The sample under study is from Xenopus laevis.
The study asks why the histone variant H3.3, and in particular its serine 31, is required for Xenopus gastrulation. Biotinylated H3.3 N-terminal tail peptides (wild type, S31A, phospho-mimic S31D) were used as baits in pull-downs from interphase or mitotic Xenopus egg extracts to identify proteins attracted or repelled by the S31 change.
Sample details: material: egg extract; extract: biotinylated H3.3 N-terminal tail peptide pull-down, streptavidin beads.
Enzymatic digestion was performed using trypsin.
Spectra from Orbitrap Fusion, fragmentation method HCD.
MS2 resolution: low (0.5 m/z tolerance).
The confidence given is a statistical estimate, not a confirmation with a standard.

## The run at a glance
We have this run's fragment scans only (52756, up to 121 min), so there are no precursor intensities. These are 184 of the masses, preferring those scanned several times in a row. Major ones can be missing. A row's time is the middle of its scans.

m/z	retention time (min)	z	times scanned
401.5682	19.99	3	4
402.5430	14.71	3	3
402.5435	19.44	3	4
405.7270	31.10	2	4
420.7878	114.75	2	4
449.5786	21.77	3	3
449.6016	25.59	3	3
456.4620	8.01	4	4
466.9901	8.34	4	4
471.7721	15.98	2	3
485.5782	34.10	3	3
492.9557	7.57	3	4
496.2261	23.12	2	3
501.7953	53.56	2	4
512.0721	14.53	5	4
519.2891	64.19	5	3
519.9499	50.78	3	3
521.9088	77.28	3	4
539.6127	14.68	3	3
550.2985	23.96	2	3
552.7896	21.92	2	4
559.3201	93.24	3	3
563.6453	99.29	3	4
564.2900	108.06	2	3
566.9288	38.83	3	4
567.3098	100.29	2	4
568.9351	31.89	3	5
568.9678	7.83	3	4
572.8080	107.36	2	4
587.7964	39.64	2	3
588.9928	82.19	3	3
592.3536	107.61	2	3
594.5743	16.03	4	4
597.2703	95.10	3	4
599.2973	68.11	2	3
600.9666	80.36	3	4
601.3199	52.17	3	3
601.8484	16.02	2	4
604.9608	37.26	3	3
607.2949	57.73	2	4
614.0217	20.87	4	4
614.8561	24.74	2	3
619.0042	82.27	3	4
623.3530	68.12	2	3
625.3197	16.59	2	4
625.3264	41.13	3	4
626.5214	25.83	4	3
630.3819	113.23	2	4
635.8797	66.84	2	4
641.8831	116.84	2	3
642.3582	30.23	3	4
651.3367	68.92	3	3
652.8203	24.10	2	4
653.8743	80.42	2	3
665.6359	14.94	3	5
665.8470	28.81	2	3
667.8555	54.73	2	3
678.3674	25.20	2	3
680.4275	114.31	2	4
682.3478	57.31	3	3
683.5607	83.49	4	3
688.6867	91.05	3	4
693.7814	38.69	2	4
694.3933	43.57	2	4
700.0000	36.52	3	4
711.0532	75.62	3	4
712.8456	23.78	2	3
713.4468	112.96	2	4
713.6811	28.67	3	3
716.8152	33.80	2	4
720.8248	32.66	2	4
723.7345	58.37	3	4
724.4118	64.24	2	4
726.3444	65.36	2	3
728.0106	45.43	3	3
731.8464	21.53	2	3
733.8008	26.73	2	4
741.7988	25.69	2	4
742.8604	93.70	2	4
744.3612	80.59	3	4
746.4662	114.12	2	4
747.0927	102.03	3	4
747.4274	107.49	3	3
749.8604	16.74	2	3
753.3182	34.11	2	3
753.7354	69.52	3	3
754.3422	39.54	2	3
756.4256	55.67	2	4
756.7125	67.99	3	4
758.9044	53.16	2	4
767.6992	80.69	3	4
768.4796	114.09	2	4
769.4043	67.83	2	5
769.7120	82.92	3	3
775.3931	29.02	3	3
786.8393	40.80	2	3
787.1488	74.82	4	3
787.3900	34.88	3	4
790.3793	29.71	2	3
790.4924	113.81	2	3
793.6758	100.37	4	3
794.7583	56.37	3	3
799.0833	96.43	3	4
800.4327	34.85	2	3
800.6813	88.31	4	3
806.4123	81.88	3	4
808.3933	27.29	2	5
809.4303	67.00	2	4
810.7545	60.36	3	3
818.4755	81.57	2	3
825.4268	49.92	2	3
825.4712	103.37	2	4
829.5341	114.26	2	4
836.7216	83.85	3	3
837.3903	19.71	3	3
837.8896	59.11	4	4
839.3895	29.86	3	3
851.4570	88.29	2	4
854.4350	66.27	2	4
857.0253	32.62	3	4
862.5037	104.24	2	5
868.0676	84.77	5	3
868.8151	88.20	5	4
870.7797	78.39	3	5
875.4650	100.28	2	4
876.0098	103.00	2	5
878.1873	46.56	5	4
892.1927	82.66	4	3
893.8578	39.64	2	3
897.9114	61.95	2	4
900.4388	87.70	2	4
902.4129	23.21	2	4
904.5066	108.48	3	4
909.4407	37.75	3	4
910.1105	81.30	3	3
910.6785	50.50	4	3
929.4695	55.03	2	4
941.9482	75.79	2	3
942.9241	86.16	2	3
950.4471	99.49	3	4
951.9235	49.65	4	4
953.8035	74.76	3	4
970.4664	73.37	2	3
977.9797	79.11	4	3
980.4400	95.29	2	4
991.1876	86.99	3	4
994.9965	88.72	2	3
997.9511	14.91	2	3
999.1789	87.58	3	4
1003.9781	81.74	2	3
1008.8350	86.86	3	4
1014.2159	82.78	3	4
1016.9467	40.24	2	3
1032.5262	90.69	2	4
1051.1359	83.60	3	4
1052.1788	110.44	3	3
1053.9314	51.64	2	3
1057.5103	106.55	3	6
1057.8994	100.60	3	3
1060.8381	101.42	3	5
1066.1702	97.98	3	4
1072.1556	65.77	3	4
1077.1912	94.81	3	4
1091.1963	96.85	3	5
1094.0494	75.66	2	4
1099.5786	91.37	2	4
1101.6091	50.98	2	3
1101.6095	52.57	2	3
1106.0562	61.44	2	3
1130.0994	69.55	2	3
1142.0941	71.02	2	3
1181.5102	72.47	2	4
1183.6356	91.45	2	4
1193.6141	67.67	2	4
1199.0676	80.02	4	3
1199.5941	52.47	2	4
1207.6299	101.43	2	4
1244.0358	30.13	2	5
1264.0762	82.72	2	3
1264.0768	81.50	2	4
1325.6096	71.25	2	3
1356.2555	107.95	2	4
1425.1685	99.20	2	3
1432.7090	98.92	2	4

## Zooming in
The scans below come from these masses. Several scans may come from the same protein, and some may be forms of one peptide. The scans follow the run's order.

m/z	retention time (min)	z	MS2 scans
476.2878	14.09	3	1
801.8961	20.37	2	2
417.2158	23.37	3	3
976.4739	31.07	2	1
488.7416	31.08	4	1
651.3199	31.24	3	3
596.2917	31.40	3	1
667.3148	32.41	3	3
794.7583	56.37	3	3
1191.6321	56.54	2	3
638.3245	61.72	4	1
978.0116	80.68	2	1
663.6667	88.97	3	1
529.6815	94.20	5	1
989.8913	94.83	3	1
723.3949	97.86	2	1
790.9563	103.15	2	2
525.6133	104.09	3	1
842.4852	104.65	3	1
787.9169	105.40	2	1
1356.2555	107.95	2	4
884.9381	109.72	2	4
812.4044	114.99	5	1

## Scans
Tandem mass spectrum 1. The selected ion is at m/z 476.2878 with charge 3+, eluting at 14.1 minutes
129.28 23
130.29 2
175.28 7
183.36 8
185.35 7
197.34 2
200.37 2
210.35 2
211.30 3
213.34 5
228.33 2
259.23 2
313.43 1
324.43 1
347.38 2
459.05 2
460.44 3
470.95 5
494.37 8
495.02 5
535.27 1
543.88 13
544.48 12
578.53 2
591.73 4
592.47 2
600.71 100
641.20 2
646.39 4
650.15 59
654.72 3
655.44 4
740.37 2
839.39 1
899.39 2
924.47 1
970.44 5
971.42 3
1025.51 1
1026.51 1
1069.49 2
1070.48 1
Putative peptide: KVLVANRGEIATR - 0.99
Peak assignments: 175.28 y(1), 460.44 y(4), 646.39 y(6), 459.05 y(8)++, 543.88 y(10)++, 600.71 y(11)++, 650.15 y(12)++, 211.30 b(2)-NH3

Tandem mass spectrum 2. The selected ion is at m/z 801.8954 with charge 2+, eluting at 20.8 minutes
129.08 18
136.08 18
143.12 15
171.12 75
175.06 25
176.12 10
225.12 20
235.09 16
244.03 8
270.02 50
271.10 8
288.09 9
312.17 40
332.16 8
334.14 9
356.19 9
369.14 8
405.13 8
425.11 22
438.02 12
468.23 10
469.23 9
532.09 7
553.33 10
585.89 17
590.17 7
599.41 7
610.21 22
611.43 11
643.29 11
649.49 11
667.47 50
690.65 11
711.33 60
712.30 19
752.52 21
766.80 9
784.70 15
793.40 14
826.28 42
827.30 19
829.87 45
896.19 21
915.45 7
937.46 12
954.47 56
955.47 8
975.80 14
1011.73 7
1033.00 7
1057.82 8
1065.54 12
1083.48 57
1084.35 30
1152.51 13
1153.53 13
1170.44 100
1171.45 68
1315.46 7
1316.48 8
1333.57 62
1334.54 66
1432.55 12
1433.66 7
Putative peptide: VAVYSEQDTGQIHR - 0.99
Peak assignments: 175.06 y(1), 312.17 y(2), 425.11 y(3), 553.33 y(4), 610.21 y(5), 711.33 y(6), 826.28 y(7), 954.47 y(8), 1083.48 y(9), 1170.44 y(10), 585.89 y(10)++, 1333.57 y(11), 667.47 y(11)++, 1432.55 y(12), 752.52 y(13)++, 171.12 b(2), 270.02 b(3), 649.49 b(6), 937.46 y(8)-NH3, 1065.54 y(9)-H2O, 1152.51 y(10)-H2O, 1315.46 y(11)-H2O, 1316.48 y(11)-NH3, 143.12 a(2), 405.13 a(4), 136.08 Y immonium, 712.30 y(6) M+1, 827.30 y(7) M+1, 955.47 y(8) M+1, 1084.35 y(9) M+1, 1171.45 y(10) M+1, 1433.66 y(12) M+1

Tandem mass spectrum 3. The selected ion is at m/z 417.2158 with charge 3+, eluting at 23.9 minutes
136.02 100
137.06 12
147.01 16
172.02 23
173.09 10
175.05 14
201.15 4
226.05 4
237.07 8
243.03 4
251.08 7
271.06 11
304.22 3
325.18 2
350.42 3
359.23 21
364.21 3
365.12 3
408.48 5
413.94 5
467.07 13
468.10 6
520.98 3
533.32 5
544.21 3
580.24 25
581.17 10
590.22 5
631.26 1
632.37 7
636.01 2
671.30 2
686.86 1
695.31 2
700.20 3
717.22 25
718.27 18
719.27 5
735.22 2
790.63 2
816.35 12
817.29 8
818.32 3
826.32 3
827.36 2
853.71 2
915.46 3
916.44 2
Putative peptide: YGNVVHLYER - 0.99
Peak assignments: 175.05 y(1), 304.22 y(2), 467.07 y(3), 580.24 y(4), 717.22 y(5), 359.23 y(5)++, 816.35 y(6), 915.46 y(7), 533.32 b(5), 136.02 Y immonium, 581.17 y(4) M+1, 916.44 y(7) M+1

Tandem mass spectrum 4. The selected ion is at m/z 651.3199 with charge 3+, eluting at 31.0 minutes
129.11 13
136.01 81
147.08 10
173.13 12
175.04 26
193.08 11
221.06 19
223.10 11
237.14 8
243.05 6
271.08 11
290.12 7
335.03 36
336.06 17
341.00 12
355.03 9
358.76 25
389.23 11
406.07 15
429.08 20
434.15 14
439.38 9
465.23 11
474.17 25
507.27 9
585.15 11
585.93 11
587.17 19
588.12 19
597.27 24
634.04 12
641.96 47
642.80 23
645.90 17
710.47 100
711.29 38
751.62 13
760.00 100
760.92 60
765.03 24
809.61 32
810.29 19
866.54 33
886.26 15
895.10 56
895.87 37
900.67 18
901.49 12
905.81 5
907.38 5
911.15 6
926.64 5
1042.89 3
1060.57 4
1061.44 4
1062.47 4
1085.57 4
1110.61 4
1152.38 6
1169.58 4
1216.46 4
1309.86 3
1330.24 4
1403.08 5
Relative to scan 3, this peptide measures about 702.31 Da heavier. Shared peaks include that scan's y(1). Shifted by that mass, divided by the ion's charge: that scan's y(3) to 1169.58 (y(9) here), y(5)++ to 710.47 (y(11)++ here).
Putative peptide: YGNVVHLYERDCSIQR - 0.99
Peak assignments: 175.04 y(1), 439.38 y(7)++, 1169.58 y(9), 585.15 y(9)++, 641.96 y(10)++, 710.47 y(11)++, 760.00 y(12)++, 809.61 y(13)++, 866.54 y(14)++, 895.10 y(15)++, 597.27 y(15)+++, 221.06 b(2), 335.03 b(3), 434.15 b(4), 1152.38 y(9)-NH3, 193.08 a(2), 406.07 a(4), 465.23 b(8)-NH3++ or b(8)-H2O++, 474.17 b(8)++ or y(11)+++, 136.01 Y immonium

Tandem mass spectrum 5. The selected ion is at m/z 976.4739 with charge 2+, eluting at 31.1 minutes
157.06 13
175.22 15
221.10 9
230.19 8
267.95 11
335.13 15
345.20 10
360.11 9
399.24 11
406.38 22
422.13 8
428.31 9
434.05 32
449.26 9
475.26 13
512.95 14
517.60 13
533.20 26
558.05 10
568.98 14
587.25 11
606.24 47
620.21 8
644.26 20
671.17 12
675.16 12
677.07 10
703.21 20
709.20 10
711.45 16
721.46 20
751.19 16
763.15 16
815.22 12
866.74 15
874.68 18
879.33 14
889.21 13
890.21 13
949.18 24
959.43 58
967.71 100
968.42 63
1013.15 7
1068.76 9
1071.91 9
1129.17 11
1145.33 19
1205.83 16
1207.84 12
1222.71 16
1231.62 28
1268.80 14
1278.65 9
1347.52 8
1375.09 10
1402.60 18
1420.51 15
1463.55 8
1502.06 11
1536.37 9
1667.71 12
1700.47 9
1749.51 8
Same neutral mass as scan 4, at another charge and at about the same time. The peaks in common include scan 4's b(2), b(3), b(4), y(1) and y(14)++.
Putative peptide: YGNVVHLYERDCSIQR - 0.99
Peak assignments: 175.22 y(1), 606.24 y(5), 721.46 y(6), 866.74 y(14)++, 221.10 b(2), 335.13 b(3), 434.05 b(4), 533.20 b(5), 1231.62 b(10), 157.06 y(1)-H2O, 399.24 y(3)-NH3, 1402.60 y(11)-NH3, 967.71 p-H2O++, 968.42 p-NH3++

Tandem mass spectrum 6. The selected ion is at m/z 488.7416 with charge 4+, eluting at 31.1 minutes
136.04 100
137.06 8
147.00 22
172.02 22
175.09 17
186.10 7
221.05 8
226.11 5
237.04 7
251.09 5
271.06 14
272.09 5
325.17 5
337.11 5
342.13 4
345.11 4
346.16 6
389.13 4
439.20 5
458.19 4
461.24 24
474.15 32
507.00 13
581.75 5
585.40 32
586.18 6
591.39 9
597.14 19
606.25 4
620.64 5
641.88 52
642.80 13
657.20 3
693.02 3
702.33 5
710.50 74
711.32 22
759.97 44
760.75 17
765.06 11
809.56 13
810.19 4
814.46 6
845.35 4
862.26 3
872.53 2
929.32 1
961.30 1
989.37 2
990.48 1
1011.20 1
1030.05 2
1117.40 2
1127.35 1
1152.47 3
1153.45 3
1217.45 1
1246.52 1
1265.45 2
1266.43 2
The same neutral mass as scan 4, in a different charge state and at about the same time. The peaks in common include scan 4's y(1), y(7)++, y(9)++, y(10)++, y(11)++, y(12)++, y(13)++ and y(15)+++.
Putative peptide: YGNVVHLYERDCSIQR - 0.99
Peak assignments: 175.09 y(1), 606.25 y(5), 439.20 y(7)++, 585.40 y(9)++, 641.88 y(10)++, 710.50 y(11)++, 759.97 y(12)++, 809.56 y(13)++, 597.14 y(15)+++, 221.05 b(2), 1152.47 y(9)-NH3, 474.15 y(11)+++ or b(8)++, 507.00 y(12)+++ or b(13)-H2O+++, 136.04 Y immonium, 1153.45 y(9)-NH3 M+1

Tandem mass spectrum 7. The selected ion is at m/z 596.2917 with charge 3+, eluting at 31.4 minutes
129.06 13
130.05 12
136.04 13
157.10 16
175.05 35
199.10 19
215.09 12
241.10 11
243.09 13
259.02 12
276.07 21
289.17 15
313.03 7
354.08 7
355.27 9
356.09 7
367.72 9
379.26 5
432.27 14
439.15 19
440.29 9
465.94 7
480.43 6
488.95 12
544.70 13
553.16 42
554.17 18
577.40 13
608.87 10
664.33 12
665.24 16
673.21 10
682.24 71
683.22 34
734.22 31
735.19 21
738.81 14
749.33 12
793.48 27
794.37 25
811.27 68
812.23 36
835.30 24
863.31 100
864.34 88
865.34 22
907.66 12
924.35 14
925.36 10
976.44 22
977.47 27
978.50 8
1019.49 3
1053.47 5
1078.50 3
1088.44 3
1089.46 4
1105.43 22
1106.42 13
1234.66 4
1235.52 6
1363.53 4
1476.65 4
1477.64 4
Putative peptide: VVRSYEELEENYTR - 0.99
Peak assignments: 175.05 y(1), 276.07 y(2), 439.15 y(3), 553.16 y(4), 682.24 y(5), 811.27 y(6), 924.35 y(7), 1053.47 y(8), 673.21 y(10)++, 199.10 b(2), 355.27 b(3), 734.22 b(6), 367.72 b(6)++, 863.31 b(7), 432.27 b(7)++, 976.44 b(8), 488.95 b(8)++, 1105.43 b(9), 1234.66 b(10), 157.10 y(1)-H2O, 259.02 y(2)-NH3, 665.24 y(5)-NH3, 1088.44 b(9)-NH3, 608.87 b(10)-H2O++, 544.70 b(9)-NH3++ or b(9)-H2O++, 664.33 y(10)-H2O++ or y(5)-H2O, 136.04 Y immonium, 554.17 y(4) M+1, 683.22 y(5) M+1, 812.23 y(6) M+1, 925.36 y(7) M+1, 1106.42 b(9) M+1

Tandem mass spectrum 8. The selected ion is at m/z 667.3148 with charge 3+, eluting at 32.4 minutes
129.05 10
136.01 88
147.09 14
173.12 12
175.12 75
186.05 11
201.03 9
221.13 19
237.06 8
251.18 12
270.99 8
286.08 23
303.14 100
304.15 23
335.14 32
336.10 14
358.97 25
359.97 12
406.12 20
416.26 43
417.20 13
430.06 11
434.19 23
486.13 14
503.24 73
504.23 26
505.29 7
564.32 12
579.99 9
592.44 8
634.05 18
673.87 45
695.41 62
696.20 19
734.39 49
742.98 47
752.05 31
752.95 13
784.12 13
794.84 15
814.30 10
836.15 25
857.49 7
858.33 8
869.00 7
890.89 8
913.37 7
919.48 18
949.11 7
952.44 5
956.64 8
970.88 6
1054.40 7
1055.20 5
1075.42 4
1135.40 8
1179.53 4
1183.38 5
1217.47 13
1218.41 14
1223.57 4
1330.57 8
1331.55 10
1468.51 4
Compared with scan 4, this peptide measures about 47.98 Da heavier. Recurring here: scan 4's b(2), b(3), b(4) and y(1). Shifted by that mass, divided by the ion's charge: that scan's y(9) to 1217.47, y(11)++ to 734.39, y(14)++ to 890.89.
Putative peptide: YGNVVHLYERDC[Trioxidation]SIQR - 0.90
Peak assignments: 175.12 y(1), 303.14 y(2), 416.26 y(3), 503.24 y(4), 1054.40 y(8), 1217.47 y(9), 1330.57 y(10), 734.39 y(11)++, 890.89 y(14)++, 221.13 b(2), 335.14 b(3), 434.19 b(4), 1075.42 b(9), 673.87 b(11)++, 913.37 b(15)++, 286.08 y(2)-NH3, 784.12 y(12)++ or b(13)-H2O++, 136.01 Y immonium, 504.23 y(4) M+1

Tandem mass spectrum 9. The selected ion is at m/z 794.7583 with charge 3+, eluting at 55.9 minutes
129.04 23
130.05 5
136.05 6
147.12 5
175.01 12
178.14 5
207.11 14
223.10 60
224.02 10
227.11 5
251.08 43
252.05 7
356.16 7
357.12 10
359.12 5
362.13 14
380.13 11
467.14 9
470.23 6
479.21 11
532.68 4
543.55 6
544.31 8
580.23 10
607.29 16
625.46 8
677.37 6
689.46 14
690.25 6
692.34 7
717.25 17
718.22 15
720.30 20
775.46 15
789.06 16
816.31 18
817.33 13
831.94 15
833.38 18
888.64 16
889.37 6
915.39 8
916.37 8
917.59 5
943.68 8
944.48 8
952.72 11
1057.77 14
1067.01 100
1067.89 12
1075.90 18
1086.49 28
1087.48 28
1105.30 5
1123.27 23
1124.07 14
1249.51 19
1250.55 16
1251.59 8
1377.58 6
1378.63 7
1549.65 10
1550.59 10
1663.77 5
Against scan 3, this peptide measures about 1132.63 Da heavier. The peaks in common include scan 3's y(1), y(3), y(4), y(5), y(5)++, y(6) and y(7).
Putative peptide: HIEVQILGDKYGNVVHLYER - 0.99
Peak assignments: 175.01 y(1), 467.14 y(3), 580.23 y(4), 717.25 y(5), 359.12 y(5)++, 816.31 y(6), 915.39 y(7), 1086.49 y(9), 543.55 y(9)++, 1249.51 y(10), 625.46 y(10)++, 1377.58 y(11), 689.46 y(11)++, 1549.65 y(13), 775.46 y(13)++, 831.94 y(14)++, 888.64 y(15)++, 952.72 y(16)++, 1067.01 y(18)++, 1123.27 y(19)++, 251.08 b(2), 380.13 b(3), 479.21 b(4), 607.29 b(5), 720.30 b(6), 677.37 b(12)++, 362.13 b(3)-H2O, 223.10 a(2), 692.34 a(6), 833.38 b(7) or b(15)++, 789.06 p-H2O+++, 136.05 Y immonium, 1250.55 y(10) M+1, 1550.59 y(13) M+1

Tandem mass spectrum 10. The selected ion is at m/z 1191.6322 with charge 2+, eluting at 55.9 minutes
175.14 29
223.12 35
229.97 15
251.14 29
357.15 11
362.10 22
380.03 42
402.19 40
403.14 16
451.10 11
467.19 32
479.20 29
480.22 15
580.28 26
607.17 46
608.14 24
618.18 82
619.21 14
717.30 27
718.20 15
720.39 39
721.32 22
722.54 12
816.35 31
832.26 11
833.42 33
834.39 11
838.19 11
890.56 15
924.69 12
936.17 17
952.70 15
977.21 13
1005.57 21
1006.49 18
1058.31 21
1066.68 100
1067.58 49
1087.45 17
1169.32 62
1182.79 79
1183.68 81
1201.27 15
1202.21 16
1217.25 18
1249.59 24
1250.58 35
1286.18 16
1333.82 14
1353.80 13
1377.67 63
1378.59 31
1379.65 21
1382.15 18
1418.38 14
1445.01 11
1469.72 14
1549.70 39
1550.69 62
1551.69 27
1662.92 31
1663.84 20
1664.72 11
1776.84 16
Same neutral mass as scan 9, in a different charge state and at about the same time. Recurring here: scan 9's y(4), y(5), y(6), y(10), y(11), y(13), y(16)++ and y(18)++.
Putative peptide: HIEVQILGDKYGNVVHLYER - 0.99
Peak assignments: 175.14 y(1), 467.19 y(3), 580.28 y(4), 717.30 y(5), 816.35 y(6), 1249.59 y(10), 1377.67 y(11), 1549.70 y(13), 1662.92 y(14), 952.70 y(16)++, 1066.68 y(18)++, 251.14 b(2), 380.03 b(3), 479.20 b(4), 607.17 b(5), 720.39 b(6), 833.42 b(7), 890.56 b(8), 1005.57 b(9), 1353.80 b(12), 362.10 b(3)-H2O, 223.12 a(2), 1182.79 p-H2O++, 608.14 b(5) M+1, 718.20 y(5) M+1, 721.32 b(6) M+1, 834.39 b(7) M+1, 1378.59 y(11) M+1, 1663.84 y(14) M+1

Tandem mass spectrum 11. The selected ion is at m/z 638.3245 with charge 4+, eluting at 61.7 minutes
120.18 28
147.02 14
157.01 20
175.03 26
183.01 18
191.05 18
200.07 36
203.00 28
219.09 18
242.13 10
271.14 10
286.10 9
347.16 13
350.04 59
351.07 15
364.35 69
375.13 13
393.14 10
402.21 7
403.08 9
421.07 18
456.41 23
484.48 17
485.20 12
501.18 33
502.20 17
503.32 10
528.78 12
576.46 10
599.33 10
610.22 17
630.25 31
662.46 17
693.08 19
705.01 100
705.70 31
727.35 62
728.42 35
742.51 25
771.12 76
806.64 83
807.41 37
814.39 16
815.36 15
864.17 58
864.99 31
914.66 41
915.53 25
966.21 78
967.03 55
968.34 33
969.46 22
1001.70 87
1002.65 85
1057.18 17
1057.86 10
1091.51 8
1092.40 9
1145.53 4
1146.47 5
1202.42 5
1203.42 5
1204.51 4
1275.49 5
Putative peptide: SDFAQACTDAGVRFIGPSPEVVRK - 0.99
Peak assignments: 147.02 y(1), 402.21 y(3), 501.18 y(4), 630.25 y(5), 727.35 y(6), 364.35 y(6)++, 814.39 y(7), 968.34 y(9), 693.08 y(12)++, 742.51 y(13)++, 771.12 y(14)++, 806.64 y(15)++, 864.17 y(16)++, 576.46 y(16)+++, 914.66 y(17)++, 610.22 y(17)+++, 966.21 y(18)++, 1001.70 y(19)++, 203.00 b(2), 350.04 b(3), 421.07 b(4), 1202.42 b(23)++, 286.10 y(2)-NH3, 403.08 b(4)-H2O, 175.03 a(2), 456.41 y(8)++ or y(12)-H2O+++, 351.07 b(3) M+1, 728.42 y(6) M+1, 969.46 y(9) M+1

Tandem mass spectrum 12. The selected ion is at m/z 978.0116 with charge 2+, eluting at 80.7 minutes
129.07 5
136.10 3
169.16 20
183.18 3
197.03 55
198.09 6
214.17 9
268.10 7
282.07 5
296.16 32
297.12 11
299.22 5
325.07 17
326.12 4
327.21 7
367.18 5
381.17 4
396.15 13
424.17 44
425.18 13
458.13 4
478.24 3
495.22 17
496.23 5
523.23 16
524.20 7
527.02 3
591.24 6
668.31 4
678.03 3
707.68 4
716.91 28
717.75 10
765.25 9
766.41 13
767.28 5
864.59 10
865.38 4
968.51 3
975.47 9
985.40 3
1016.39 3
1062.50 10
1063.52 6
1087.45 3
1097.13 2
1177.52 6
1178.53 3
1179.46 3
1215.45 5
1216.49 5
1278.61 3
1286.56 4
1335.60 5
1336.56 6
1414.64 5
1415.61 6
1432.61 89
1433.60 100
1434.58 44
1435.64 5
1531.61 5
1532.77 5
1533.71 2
Putative peptide: AGVPVVPGTDSPISCLTE[Methyl]AK - 0.50; else AGVPVVPGTDSPISCLTEAK[Methyl] - 0.30
Peak assignments (first sequence): 765.25 y(7), 975.47 y(9), 1062.50 y(10), 1177.52 y(11), 1278.61 y(12), 1335.60 y(13), 668.31 y(13)++, 1432.61 y(14), 716.91 y(14)++, 1531.61 y(15), 766.41 y(15)++, 864.59 y(17)++, 325.07 b(4), 424.17 b(5), 523.23 b(6), 1414.64 y(14)-H2O, 1415.61 y(14)-NH3, 396.15 a(5), 495.22 a(6), 425.18 b(5) M+1, 524.20 b(6) M+1, 1063.52 y(10) M+1, 1178.53 y(11) M+1, 1433.60 y(14) M+1, 1532.77 y(15) M+1

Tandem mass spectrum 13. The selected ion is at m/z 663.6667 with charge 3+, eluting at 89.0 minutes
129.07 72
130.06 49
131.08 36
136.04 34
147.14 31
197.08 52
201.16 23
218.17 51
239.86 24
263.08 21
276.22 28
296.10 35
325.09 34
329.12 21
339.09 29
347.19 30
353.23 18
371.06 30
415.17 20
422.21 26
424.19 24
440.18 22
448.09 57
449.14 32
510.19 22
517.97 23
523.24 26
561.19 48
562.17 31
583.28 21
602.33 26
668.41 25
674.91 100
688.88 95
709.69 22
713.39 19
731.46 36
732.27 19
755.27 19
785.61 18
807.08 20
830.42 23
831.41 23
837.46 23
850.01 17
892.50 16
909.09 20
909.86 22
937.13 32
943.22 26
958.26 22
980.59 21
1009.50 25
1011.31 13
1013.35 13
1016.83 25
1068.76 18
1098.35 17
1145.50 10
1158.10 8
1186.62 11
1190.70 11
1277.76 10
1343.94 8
Putative peptide: AGVPVVPGTDSPISC[Trioxidation]LTEAK - 0.85
Peak assignments: 147.14 y(1), 218.17 y(2), 347.19 y(3), 448.09 y(4), 561.19 y(5), 1009.50 y(9), 129.07 b(2), 325.09 b(4), 424.19 b(5), 523.24 b(6), 980.59 b(11), 1190.70 b(13), 1277.76 b(14), 201.16 y(2)-NH3, 329.12 y(3)-H2O, 602.33 b(7)-H2O

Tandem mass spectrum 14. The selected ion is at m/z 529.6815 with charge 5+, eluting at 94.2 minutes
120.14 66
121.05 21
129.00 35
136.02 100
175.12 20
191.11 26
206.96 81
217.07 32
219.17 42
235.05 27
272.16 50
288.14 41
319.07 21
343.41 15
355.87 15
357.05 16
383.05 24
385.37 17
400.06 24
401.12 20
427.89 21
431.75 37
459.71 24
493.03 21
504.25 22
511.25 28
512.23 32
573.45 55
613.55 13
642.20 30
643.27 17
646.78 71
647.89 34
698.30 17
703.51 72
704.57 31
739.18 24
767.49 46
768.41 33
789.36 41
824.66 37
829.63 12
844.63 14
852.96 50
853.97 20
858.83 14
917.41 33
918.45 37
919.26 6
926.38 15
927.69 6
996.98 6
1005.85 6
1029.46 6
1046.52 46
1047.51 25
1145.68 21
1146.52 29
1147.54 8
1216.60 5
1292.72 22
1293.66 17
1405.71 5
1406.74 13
Putative peptide: AYSEALSAFGNGALFVEKFIEKPR - 0.99
Peak assignments: 175.12 y(1), 272.16 y(2), 400.06 y(3), 642.20 y(5), 789.36 y(6), 917.41 y(7), 1046.52 y(8), 1145.68 y(9), 573.45 y(9)++, 1292.72 y(10), 646.78 y(10)++, 1405.71 y(11), 703.51 y(11)++, 739.18 y(12)++, 493.03 y(12)+++, 767.49 y(13)++, 824.66 y(14)++, 852.96 y(15)++, 926.38 y(16)++, 1005.85 y(18)++, 235.05 b(2), 511.25 y(4)-H2O, 1029.46 y(8)-NH3, 504.25 b(5)-H2O, 206.96 a(2), 512.23 y(13)+++ or y(4)-NH3, 120.14 F immonium, 136.02 Y immonium, 1047.51 y(8) M+1, 1293.66 y(10) M+1

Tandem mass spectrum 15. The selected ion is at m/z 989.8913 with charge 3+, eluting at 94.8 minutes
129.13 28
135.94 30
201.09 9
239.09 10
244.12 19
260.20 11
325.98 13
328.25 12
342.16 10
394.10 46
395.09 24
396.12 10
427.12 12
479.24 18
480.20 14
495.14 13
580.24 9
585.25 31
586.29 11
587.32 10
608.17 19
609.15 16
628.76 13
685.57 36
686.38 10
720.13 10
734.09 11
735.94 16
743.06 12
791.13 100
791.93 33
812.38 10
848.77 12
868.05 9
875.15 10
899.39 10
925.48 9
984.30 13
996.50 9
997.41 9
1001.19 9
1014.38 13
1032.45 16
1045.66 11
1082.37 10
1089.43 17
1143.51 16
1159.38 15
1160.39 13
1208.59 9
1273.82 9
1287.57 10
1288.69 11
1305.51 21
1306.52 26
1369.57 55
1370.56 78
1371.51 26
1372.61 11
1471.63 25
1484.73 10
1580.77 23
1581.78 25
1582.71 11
Putative peptide: QKADEAYLIGKGLPPVQAYLNIPDIIK - 0.99
Peak assignments: 260.20 y(2), 585.25 y(5), 812.38 y(7), 925.48 y(8), 580.24 y(10)++, 1287.57 y(11), 1580.77 y(14), 791.13 y(14)++, 129.13 b(2)++, 1032.45 b(9), 1089.43 b(10), 1484.73 b(14), 743.06 b(14)++, 1581.78 b(15), 239.09 b(2)-H2O, 1014.38 b(9)-H2O, 685.57 b(13)-H2O++, 1369.57 b(13)-H2O or y(12)-NH3, 135.94 Y immonium, 586.29 y(5) M+1, 1582.71 b(15) M+1

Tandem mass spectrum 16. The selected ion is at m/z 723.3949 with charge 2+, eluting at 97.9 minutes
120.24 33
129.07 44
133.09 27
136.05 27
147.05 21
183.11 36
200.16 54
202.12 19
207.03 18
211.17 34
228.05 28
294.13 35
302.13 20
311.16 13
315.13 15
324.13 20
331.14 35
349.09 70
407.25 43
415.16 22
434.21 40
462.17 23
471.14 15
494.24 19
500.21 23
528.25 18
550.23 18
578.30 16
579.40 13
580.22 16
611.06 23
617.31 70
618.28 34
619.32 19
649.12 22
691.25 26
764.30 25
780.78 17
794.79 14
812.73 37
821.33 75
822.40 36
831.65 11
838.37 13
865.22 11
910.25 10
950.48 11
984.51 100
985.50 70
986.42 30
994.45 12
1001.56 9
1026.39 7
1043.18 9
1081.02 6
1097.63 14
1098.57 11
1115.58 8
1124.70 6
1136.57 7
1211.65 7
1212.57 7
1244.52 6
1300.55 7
Putative peptide: FSNIYGFPIIFK - 0.99
Peak assignments: 147.05 y(1), 294.13 y(2), 407.25 y(3), 617.31 y(5), 764.30 y(6), 821.33 y(7), 984.51 y(8), 1097.63 y(9), 1211.65 y(10), 349.09 b(3), 462.17 b(4), 129.07 y(1)-H2O, 331.14 b(3)-H2O, 207.03 a(2), 434.21 a(4), 1124.70 a(10), 136.05 Y immonium, 618.28 y(5) M+1, 822.40 y(7) M+1, 985.50 y(8) M+1, 1098.57 y(9) M+1

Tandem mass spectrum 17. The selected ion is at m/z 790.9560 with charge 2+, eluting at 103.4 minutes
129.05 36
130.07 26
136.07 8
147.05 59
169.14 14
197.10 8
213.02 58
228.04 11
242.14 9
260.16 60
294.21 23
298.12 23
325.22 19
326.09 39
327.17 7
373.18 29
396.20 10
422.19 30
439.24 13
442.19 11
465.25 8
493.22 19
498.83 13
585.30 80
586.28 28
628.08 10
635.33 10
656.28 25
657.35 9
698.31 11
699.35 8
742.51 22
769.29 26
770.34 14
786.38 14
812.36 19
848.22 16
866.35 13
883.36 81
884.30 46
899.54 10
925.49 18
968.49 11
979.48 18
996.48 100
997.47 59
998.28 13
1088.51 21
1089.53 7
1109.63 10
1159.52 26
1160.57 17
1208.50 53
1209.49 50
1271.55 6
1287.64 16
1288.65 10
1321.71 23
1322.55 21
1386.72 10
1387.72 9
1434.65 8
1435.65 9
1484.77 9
Against scan 15, this peptide measures about 1386.75 Da lighter. Shared peaks include scan 15's y(2), y(5), y(7), y(8) and y(11).
Putative peptide: PPVQAYLNIPDIIK - 0.99
Peak assignments: 147.05 y(1), 260.16 y(2), 373.18 y(3), 585.30 y(5), 698.31 y(6), 812.36 y(7), 925.49 y(8), 1088.51 y(9), 1159.52 y(10), 1287.64 y(11), 1386.72 y(12), 742.51 y(13)++, 294.21 b(3), 422.19 b(4), 493.22 b(5), 656.28 b(6), 769.29 b(7), 883.36 b(8), 996.48 b(9), 1208.50 b(11), 1321.71 b(12), 1434.65 b(13), 129.05 y(1)-H2O, 242.14 y(2)-H2O, 635.33 y(11)-H2O++, 866.35 b(8)-NH3, 979.48 b(9)-NH3, 465.25 a(5), 968.49 a(9), 136.07 Y immonium, 586.28 y(5) M+1, 657.35 b(6) M+1, 770.34 b(7) M+1, 884.30 b(8) M+1, 997.47 b(9) M+1, 1089.53 y(9) M+1, 1160.57 y(10) M+1, 1209.49 b(11) M+1, 1288.65 y(11) M+1, 1322.55 b(12) M+1, 1387.72 y(12) M+1

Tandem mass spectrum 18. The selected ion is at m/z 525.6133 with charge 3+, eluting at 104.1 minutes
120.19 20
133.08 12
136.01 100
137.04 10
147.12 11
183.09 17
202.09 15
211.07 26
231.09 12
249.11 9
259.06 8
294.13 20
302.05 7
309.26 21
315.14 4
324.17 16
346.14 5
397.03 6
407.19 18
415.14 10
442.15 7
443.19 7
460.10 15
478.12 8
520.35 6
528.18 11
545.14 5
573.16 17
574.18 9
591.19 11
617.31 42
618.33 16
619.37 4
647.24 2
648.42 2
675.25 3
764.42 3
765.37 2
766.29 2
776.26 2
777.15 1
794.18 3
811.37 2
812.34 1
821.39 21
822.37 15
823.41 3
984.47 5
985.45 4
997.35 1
Compared with scan 16, this peptide measures about 129.04 Da heavier. Recurring here: scan 16's y(1), y(2), y(3), y(5), y(6), y(7) and y(8). Moved by the same mass: that scan's b(3) to 478.12 (b(4) here), b(4) to 591.19 (b(5) here).
Putative peptide: EFSNIYGFPIIFK - 0.99
Peak assignments: 147.12 y(1), 294.13 y(2), 407.19 y(3), 520.35 y(4), 617.31 y(5), 309.26 y(5)++, 764.42 y(6), 821.39 y(7), 984.47 y(8), 478.12 b(4), 591.19 b(5), 811.37 b(7), 528.18 b(9)++, 259.06 b(2)-H2O, 346.14 b(3)-H2O, 460.10 b(4)-H2O, 573.16 b(5)-H2O, 794.18 b(7)-NH3, 397.03 b(7)-H2O++, 249.11 a(2), 120.19 F immonium, 136.01 Y immonium, 618.33 y(5) M+1, 765.37 y(6) M+1, 822.37 y(7) M+1, 985.45 y(8) M+1

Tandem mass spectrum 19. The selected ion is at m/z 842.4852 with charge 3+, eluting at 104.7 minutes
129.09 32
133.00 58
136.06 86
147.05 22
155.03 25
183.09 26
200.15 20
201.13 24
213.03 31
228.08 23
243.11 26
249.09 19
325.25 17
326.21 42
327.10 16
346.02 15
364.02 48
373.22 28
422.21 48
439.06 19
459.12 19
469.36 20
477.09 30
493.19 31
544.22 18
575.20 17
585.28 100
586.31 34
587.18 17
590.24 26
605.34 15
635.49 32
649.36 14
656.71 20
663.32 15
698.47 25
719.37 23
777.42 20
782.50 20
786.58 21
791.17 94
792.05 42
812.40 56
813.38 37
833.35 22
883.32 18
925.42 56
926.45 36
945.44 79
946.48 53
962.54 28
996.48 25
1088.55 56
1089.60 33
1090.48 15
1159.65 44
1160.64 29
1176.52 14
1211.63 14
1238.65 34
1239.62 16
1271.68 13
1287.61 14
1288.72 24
Against scan 15, the neutral mass is about 442.22 Da lighter. Shared peaks include that scan's y(5), y(7), y(8), y(11) and y(14)++. Moved by the same mass: scan 15's b(9) to 590.24 (b(5) here).
Putative peptide: EAYLIGKGLPPVQAYLNIPDIIK - 0.99
Peak assignments: 147.05 y(1), 373.22 y(3), 585.28 y(5), 698.47 y(6), 812.40 y(7), 925.42 y(8), 1088.55 y(9), 1159.65 y(10), 1287.61 y(11), 791.17 y(14)++, 201.13 b(2), 364.02 b(3), 477.09 b(4), 590.24 b(5), 945.44 b(9), 1238.65 b(12), 719.37 b(14)++, 129.09 y(1)-H2O, 243.11 y(2)-NH3, 346.02 b(3)-H2O, 459.12 b(4)-H2O, 136.06 Y immonium, 586.31 y(5) M+1, 813.38 y(7) M+1, 926.45 y(8) M+1, 946.48 b(9) M+1, 1089.60 y(9) M+1, 1160.64 y(10) M+1, 1239.62 b(12) M+1

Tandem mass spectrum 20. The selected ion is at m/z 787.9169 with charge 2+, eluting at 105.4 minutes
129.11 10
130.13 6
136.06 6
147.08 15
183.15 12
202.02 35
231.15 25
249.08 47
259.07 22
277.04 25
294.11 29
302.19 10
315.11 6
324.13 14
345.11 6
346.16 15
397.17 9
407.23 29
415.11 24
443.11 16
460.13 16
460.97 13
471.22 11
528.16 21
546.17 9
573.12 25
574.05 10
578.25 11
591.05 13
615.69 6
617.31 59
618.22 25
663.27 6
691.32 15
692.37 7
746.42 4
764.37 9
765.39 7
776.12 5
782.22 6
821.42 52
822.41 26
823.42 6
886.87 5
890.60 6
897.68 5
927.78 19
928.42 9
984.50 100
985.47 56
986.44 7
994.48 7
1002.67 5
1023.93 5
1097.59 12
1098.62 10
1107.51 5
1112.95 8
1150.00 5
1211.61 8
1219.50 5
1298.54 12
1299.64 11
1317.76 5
Same neutral mass as scan 18, at another charge. The peaks in common include that scan's y(1), y(2), y(3), y(5), y(6), y(7) and y(8).
Putative peptide: EFSNIYGFPIIFK - 0.99
Peak assignments: 147.08 y(1), 294.11 y(2), 407.23 y(3), 617.31 y(5), 764.37 y(6), 821.42 y(7), 984.50 y(8), 1097.59 y(9), 1211.61 y(10), 1298.54 y(11), 277.04 b(2), 129.11 y(1)-H2O, 746.42 y(6)-H2O, 259.07 b(2)-H2O, 346.16 b(3)-H2O, 460.13 b(4)-H2O, 573.12 b(5)-H2O, 249.08 a(2), 136.06 Y immonium, 574.05 b(5)-H2O M+1, 618.22 y(5) M+1, 822.41 y(7) M+1, 985.47 y(8) M+1, 1098.62 y(9) M+1, 1299.64 y(11) M+1

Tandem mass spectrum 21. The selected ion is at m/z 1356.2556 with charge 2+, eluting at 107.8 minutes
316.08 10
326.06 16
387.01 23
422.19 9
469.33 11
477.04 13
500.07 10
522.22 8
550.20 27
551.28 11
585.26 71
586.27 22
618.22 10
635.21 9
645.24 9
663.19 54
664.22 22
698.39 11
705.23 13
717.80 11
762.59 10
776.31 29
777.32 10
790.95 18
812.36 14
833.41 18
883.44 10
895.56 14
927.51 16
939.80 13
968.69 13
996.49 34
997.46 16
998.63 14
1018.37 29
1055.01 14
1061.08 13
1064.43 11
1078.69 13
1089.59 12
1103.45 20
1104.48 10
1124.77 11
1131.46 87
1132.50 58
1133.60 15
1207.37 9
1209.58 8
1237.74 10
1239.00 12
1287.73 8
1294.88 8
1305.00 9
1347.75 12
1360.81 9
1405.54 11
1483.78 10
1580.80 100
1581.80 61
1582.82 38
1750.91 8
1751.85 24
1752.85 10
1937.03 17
Against scan 19, the neutral mass is about 186.06 Da heavier. Shared peaks include that scan's y(5), y(6), y(7), y(11) and y(14)++. Shifted by that mass: scan 19's b(2) to 387.01 (b(4) here), b(3) to 550.20 (b(5) here), b(4) to 663.19 (b(6) here), b(5) to 776.31 (b(7) here), b(9) to 1131.46 (b(11) here).
Putative peptide: ADEAYLIGKGLPPVQAYLNIPDIIK - 0.99
Peak assignments: 585.26 y(5), 698.39 y(6), 812.36 y(7), 1287.73 y(11), 1483.78 y(13), 1580.80 y(14), 790.95 y(14)++, 1750.91 y(16), 968.69 y(18)++, 316.08 b(3), 387.01 b(4), 550.20 b(5), 663.19 b(6), 776.31 b(7), 833.41 b(8), 1018.37 b(10), 1131.46 b(11), 645.24 b(6)-H2O, 522.22 a(5), 635.21 a(6), 1103.45 a(11), 551.28 b(5) M+1, 586.27 y(5) M+1, 664.22 b(6) M+1, 777.32 b(7) M+1, 1132.50 b(11) M+1, 1581.80 y(14) M+1

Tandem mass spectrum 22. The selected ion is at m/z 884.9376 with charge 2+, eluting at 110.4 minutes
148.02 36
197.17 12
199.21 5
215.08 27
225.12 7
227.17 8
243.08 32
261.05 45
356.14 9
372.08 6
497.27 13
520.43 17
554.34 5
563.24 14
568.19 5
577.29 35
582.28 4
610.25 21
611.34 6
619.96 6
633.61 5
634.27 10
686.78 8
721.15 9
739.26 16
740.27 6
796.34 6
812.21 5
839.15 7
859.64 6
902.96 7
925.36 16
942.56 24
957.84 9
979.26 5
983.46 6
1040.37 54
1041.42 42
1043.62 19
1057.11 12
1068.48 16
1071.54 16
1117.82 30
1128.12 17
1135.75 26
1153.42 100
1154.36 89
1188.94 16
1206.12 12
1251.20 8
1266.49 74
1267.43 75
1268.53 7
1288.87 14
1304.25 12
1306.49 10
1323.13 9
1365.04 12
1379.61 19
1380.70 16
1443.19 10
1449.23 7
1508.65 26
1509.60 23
Putative peptide: LDMHLEGEDLLLEIE - 0.99
Peak assignments: 148.02 y(1), 261.05 y(2), 497.27 b(4), 610.25 b(5), 739.26 b(6), 796.34 b(7), 925.36 b(8), 1040.37 b(9), 1153.42 b(10), 577.29 b(10)++, 1266.49 b(11), 1379.61 b(12), 1508.65 b(13), 243.08 y(2)-H2O, 372.08 y(3)-H2O, 721.15 b(6)-H2O, 568.19 b(10)-H2O++, 582.28 a(5), 611.34 b(5) M+1, 740.27 b(6) M+1, 1041.42 b(9) M+1, 1154.36 b(10) M+1, 1380.70 b(12) M+1, 1509.60 b(13) M+1

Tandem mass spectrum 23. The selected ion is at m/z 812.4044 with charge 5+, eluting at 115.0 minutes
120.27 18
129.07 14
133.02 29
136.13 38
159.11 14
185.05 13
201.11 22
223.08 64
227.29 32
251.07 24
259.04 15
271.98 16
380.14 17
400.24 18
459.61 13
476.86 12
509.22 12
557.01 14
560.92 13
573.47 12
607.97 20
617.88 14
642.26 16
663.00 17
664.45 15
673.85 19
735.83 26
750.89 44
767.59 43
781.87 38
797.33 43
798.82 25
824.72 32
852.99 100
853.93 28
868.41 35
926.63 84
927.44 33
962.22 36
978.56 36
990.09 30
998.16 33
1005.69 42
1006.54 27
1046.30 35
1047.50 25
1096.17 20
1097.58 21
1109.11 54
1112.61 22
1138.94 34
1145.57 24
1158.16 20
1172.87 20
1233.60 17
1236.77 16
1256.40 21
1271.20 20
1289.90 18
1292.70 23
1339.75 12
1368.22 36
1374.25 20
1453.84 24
Relative to scan 14, this peptide measures about 1413.61 Da heavier. Recurring here: scan 14's y(5), y(9), y(9)++, y(10), y(13)++, y(15)++, y(16)++ and y(18)++.
Putative peptide: SYEELEENYTRAYSEALSAFGNGALFVEKFIEKPR - 0.99
Peak assignments: 271.98 y(2), 400.24 y(3), 642.26 y(5), 459.61 y(7)++, 1145.57 y(9), 573.47 y(9)++, 1292.70 y(10), 767.59 y(13)++, 852.99 y(15)++, 926.63 y(16)++, 962.22 y(17)++, 1005.69 y(18)++, 1097.58 y(20)++, 251.07 b(2), 380.14 b(3), 509.22 b(4), 868.41 b(14)++, 223.08 a(2), 824.72 y(14)++ or b(13)++, 120.27 F immonium, 136.13 Y immonium

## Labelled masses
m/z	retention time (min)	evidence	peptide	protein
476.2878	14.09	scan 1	KVLVANRGEIATR	Pyruvate carboxylase (A0A1L8GCZ4)
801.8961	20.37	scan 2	VAVYSEQDTGQIHR	Pyruvate carboxylase (A0A1L8GCZ4)
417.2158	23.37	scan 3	YGNVVHLYER	Pyruvate carboxylase (A0A1L8GCZ4)
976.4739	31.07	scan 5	YGNVVHLYERDCSIQR	Pyruvate carboxylase (A0A1L8GCZ4)
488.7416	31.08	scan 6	YGNVVHLYERDCSIQR	Pyruvate carboxylase (A0A1L8GCZ4)
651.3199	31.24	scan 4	YGNVVHLYERDCSIQR	Pyruvate carboxylase (A0A1L8GCZ4)
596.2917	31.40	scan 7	VVRSYEELEENYTR	Pyruvate carboxylase (A0A1L8GCZ4)
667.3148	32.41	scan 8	YGNVVHLYERDC[Trioxidation]SIQR	Pyruvate carboxylase (A0A1L8GCZ4)
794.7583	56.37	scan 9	HIEVQILGDKYGNVVHLYER	Pyruvate carboxylase (A0A1L8GCZ4)
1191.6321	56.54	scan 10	HIEVQILGDKYGNVVHLYER	Pyruvate carboxylase (A0A1L8GCZ4)
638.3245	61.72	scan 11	SDFAQACTDAGVRFIGPSPEVVRK	Pyruvate carboxylase (A0A1L8GCZ4)
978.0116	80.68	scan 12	AGVPVVPGTDSPISCLTE[Methyl]AK (uncertain)	Pyruvate carboxylase (A0A1L8GCZ4), if the peptide is right
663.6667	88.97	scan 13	AGVPVVPGTDSPISC[Trioxidation]LTEAK	Pyruvate carboxylase (A0A1L8GCZ4)
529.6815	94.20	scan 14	AYSEALSAFGNGALFVEKFIEKPR	Pyruvate carboxylase (A0A1L8GCZ4)
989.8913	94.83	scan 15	QKADEAYLIGKGLPPVQAYLNIPDIIK	Pyruvate carboxylase (A0A1L8GCZ4)
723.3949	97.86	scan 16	FSNIYGFPIIFK	Pyruvate carboxylase (A0A1L8GCZ4)
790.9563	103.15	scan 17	PPVQAYLNIPDIIK	Pyruvate carboxylase (A0A1L8GCZ4)
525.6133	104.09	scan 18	EFSNIYGFPIIFK	Pyruvate carboxylase (A0A1L8GCZ4)
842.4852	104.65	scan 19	EAYLIGKGLPPVQAYLNIPDIIK	Pyruvate carboxylase (A0A1L8GCZ4)
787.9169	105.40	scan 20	EFSNIYGFPIIFK	Pyruvate carboxylase (A0A1L8GCZ4)
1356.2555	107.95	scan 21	ADEAYLIGKGLPPVQAYLNIPDIIK	Pyruvate carboxylase (A0A1L8GCZ4)
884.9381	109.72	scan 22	LDMHLEGEDLLLEIE	a variant or close relative of Pyruvate carboxylase (A0A1L8GCZ4)
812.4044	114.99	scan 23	SYEELEENYTRAYSEALSAFGNGALFVEKFIEKPR	Pyruvate carboxylase (A0A1L8GCZ4)

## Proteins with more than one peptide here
- Scans 1, 2, 3, 4, 5, 6, 7, 8, 9, 10, 11, 13, 14, 15, 16, 17, 18, 19, 20, 21, 22 and 23: 17 peptides of Pyruvate carboxylase (LOC108715122, A0A1L8GCZ4) or of its close relatives. Scan 12 may belong here too.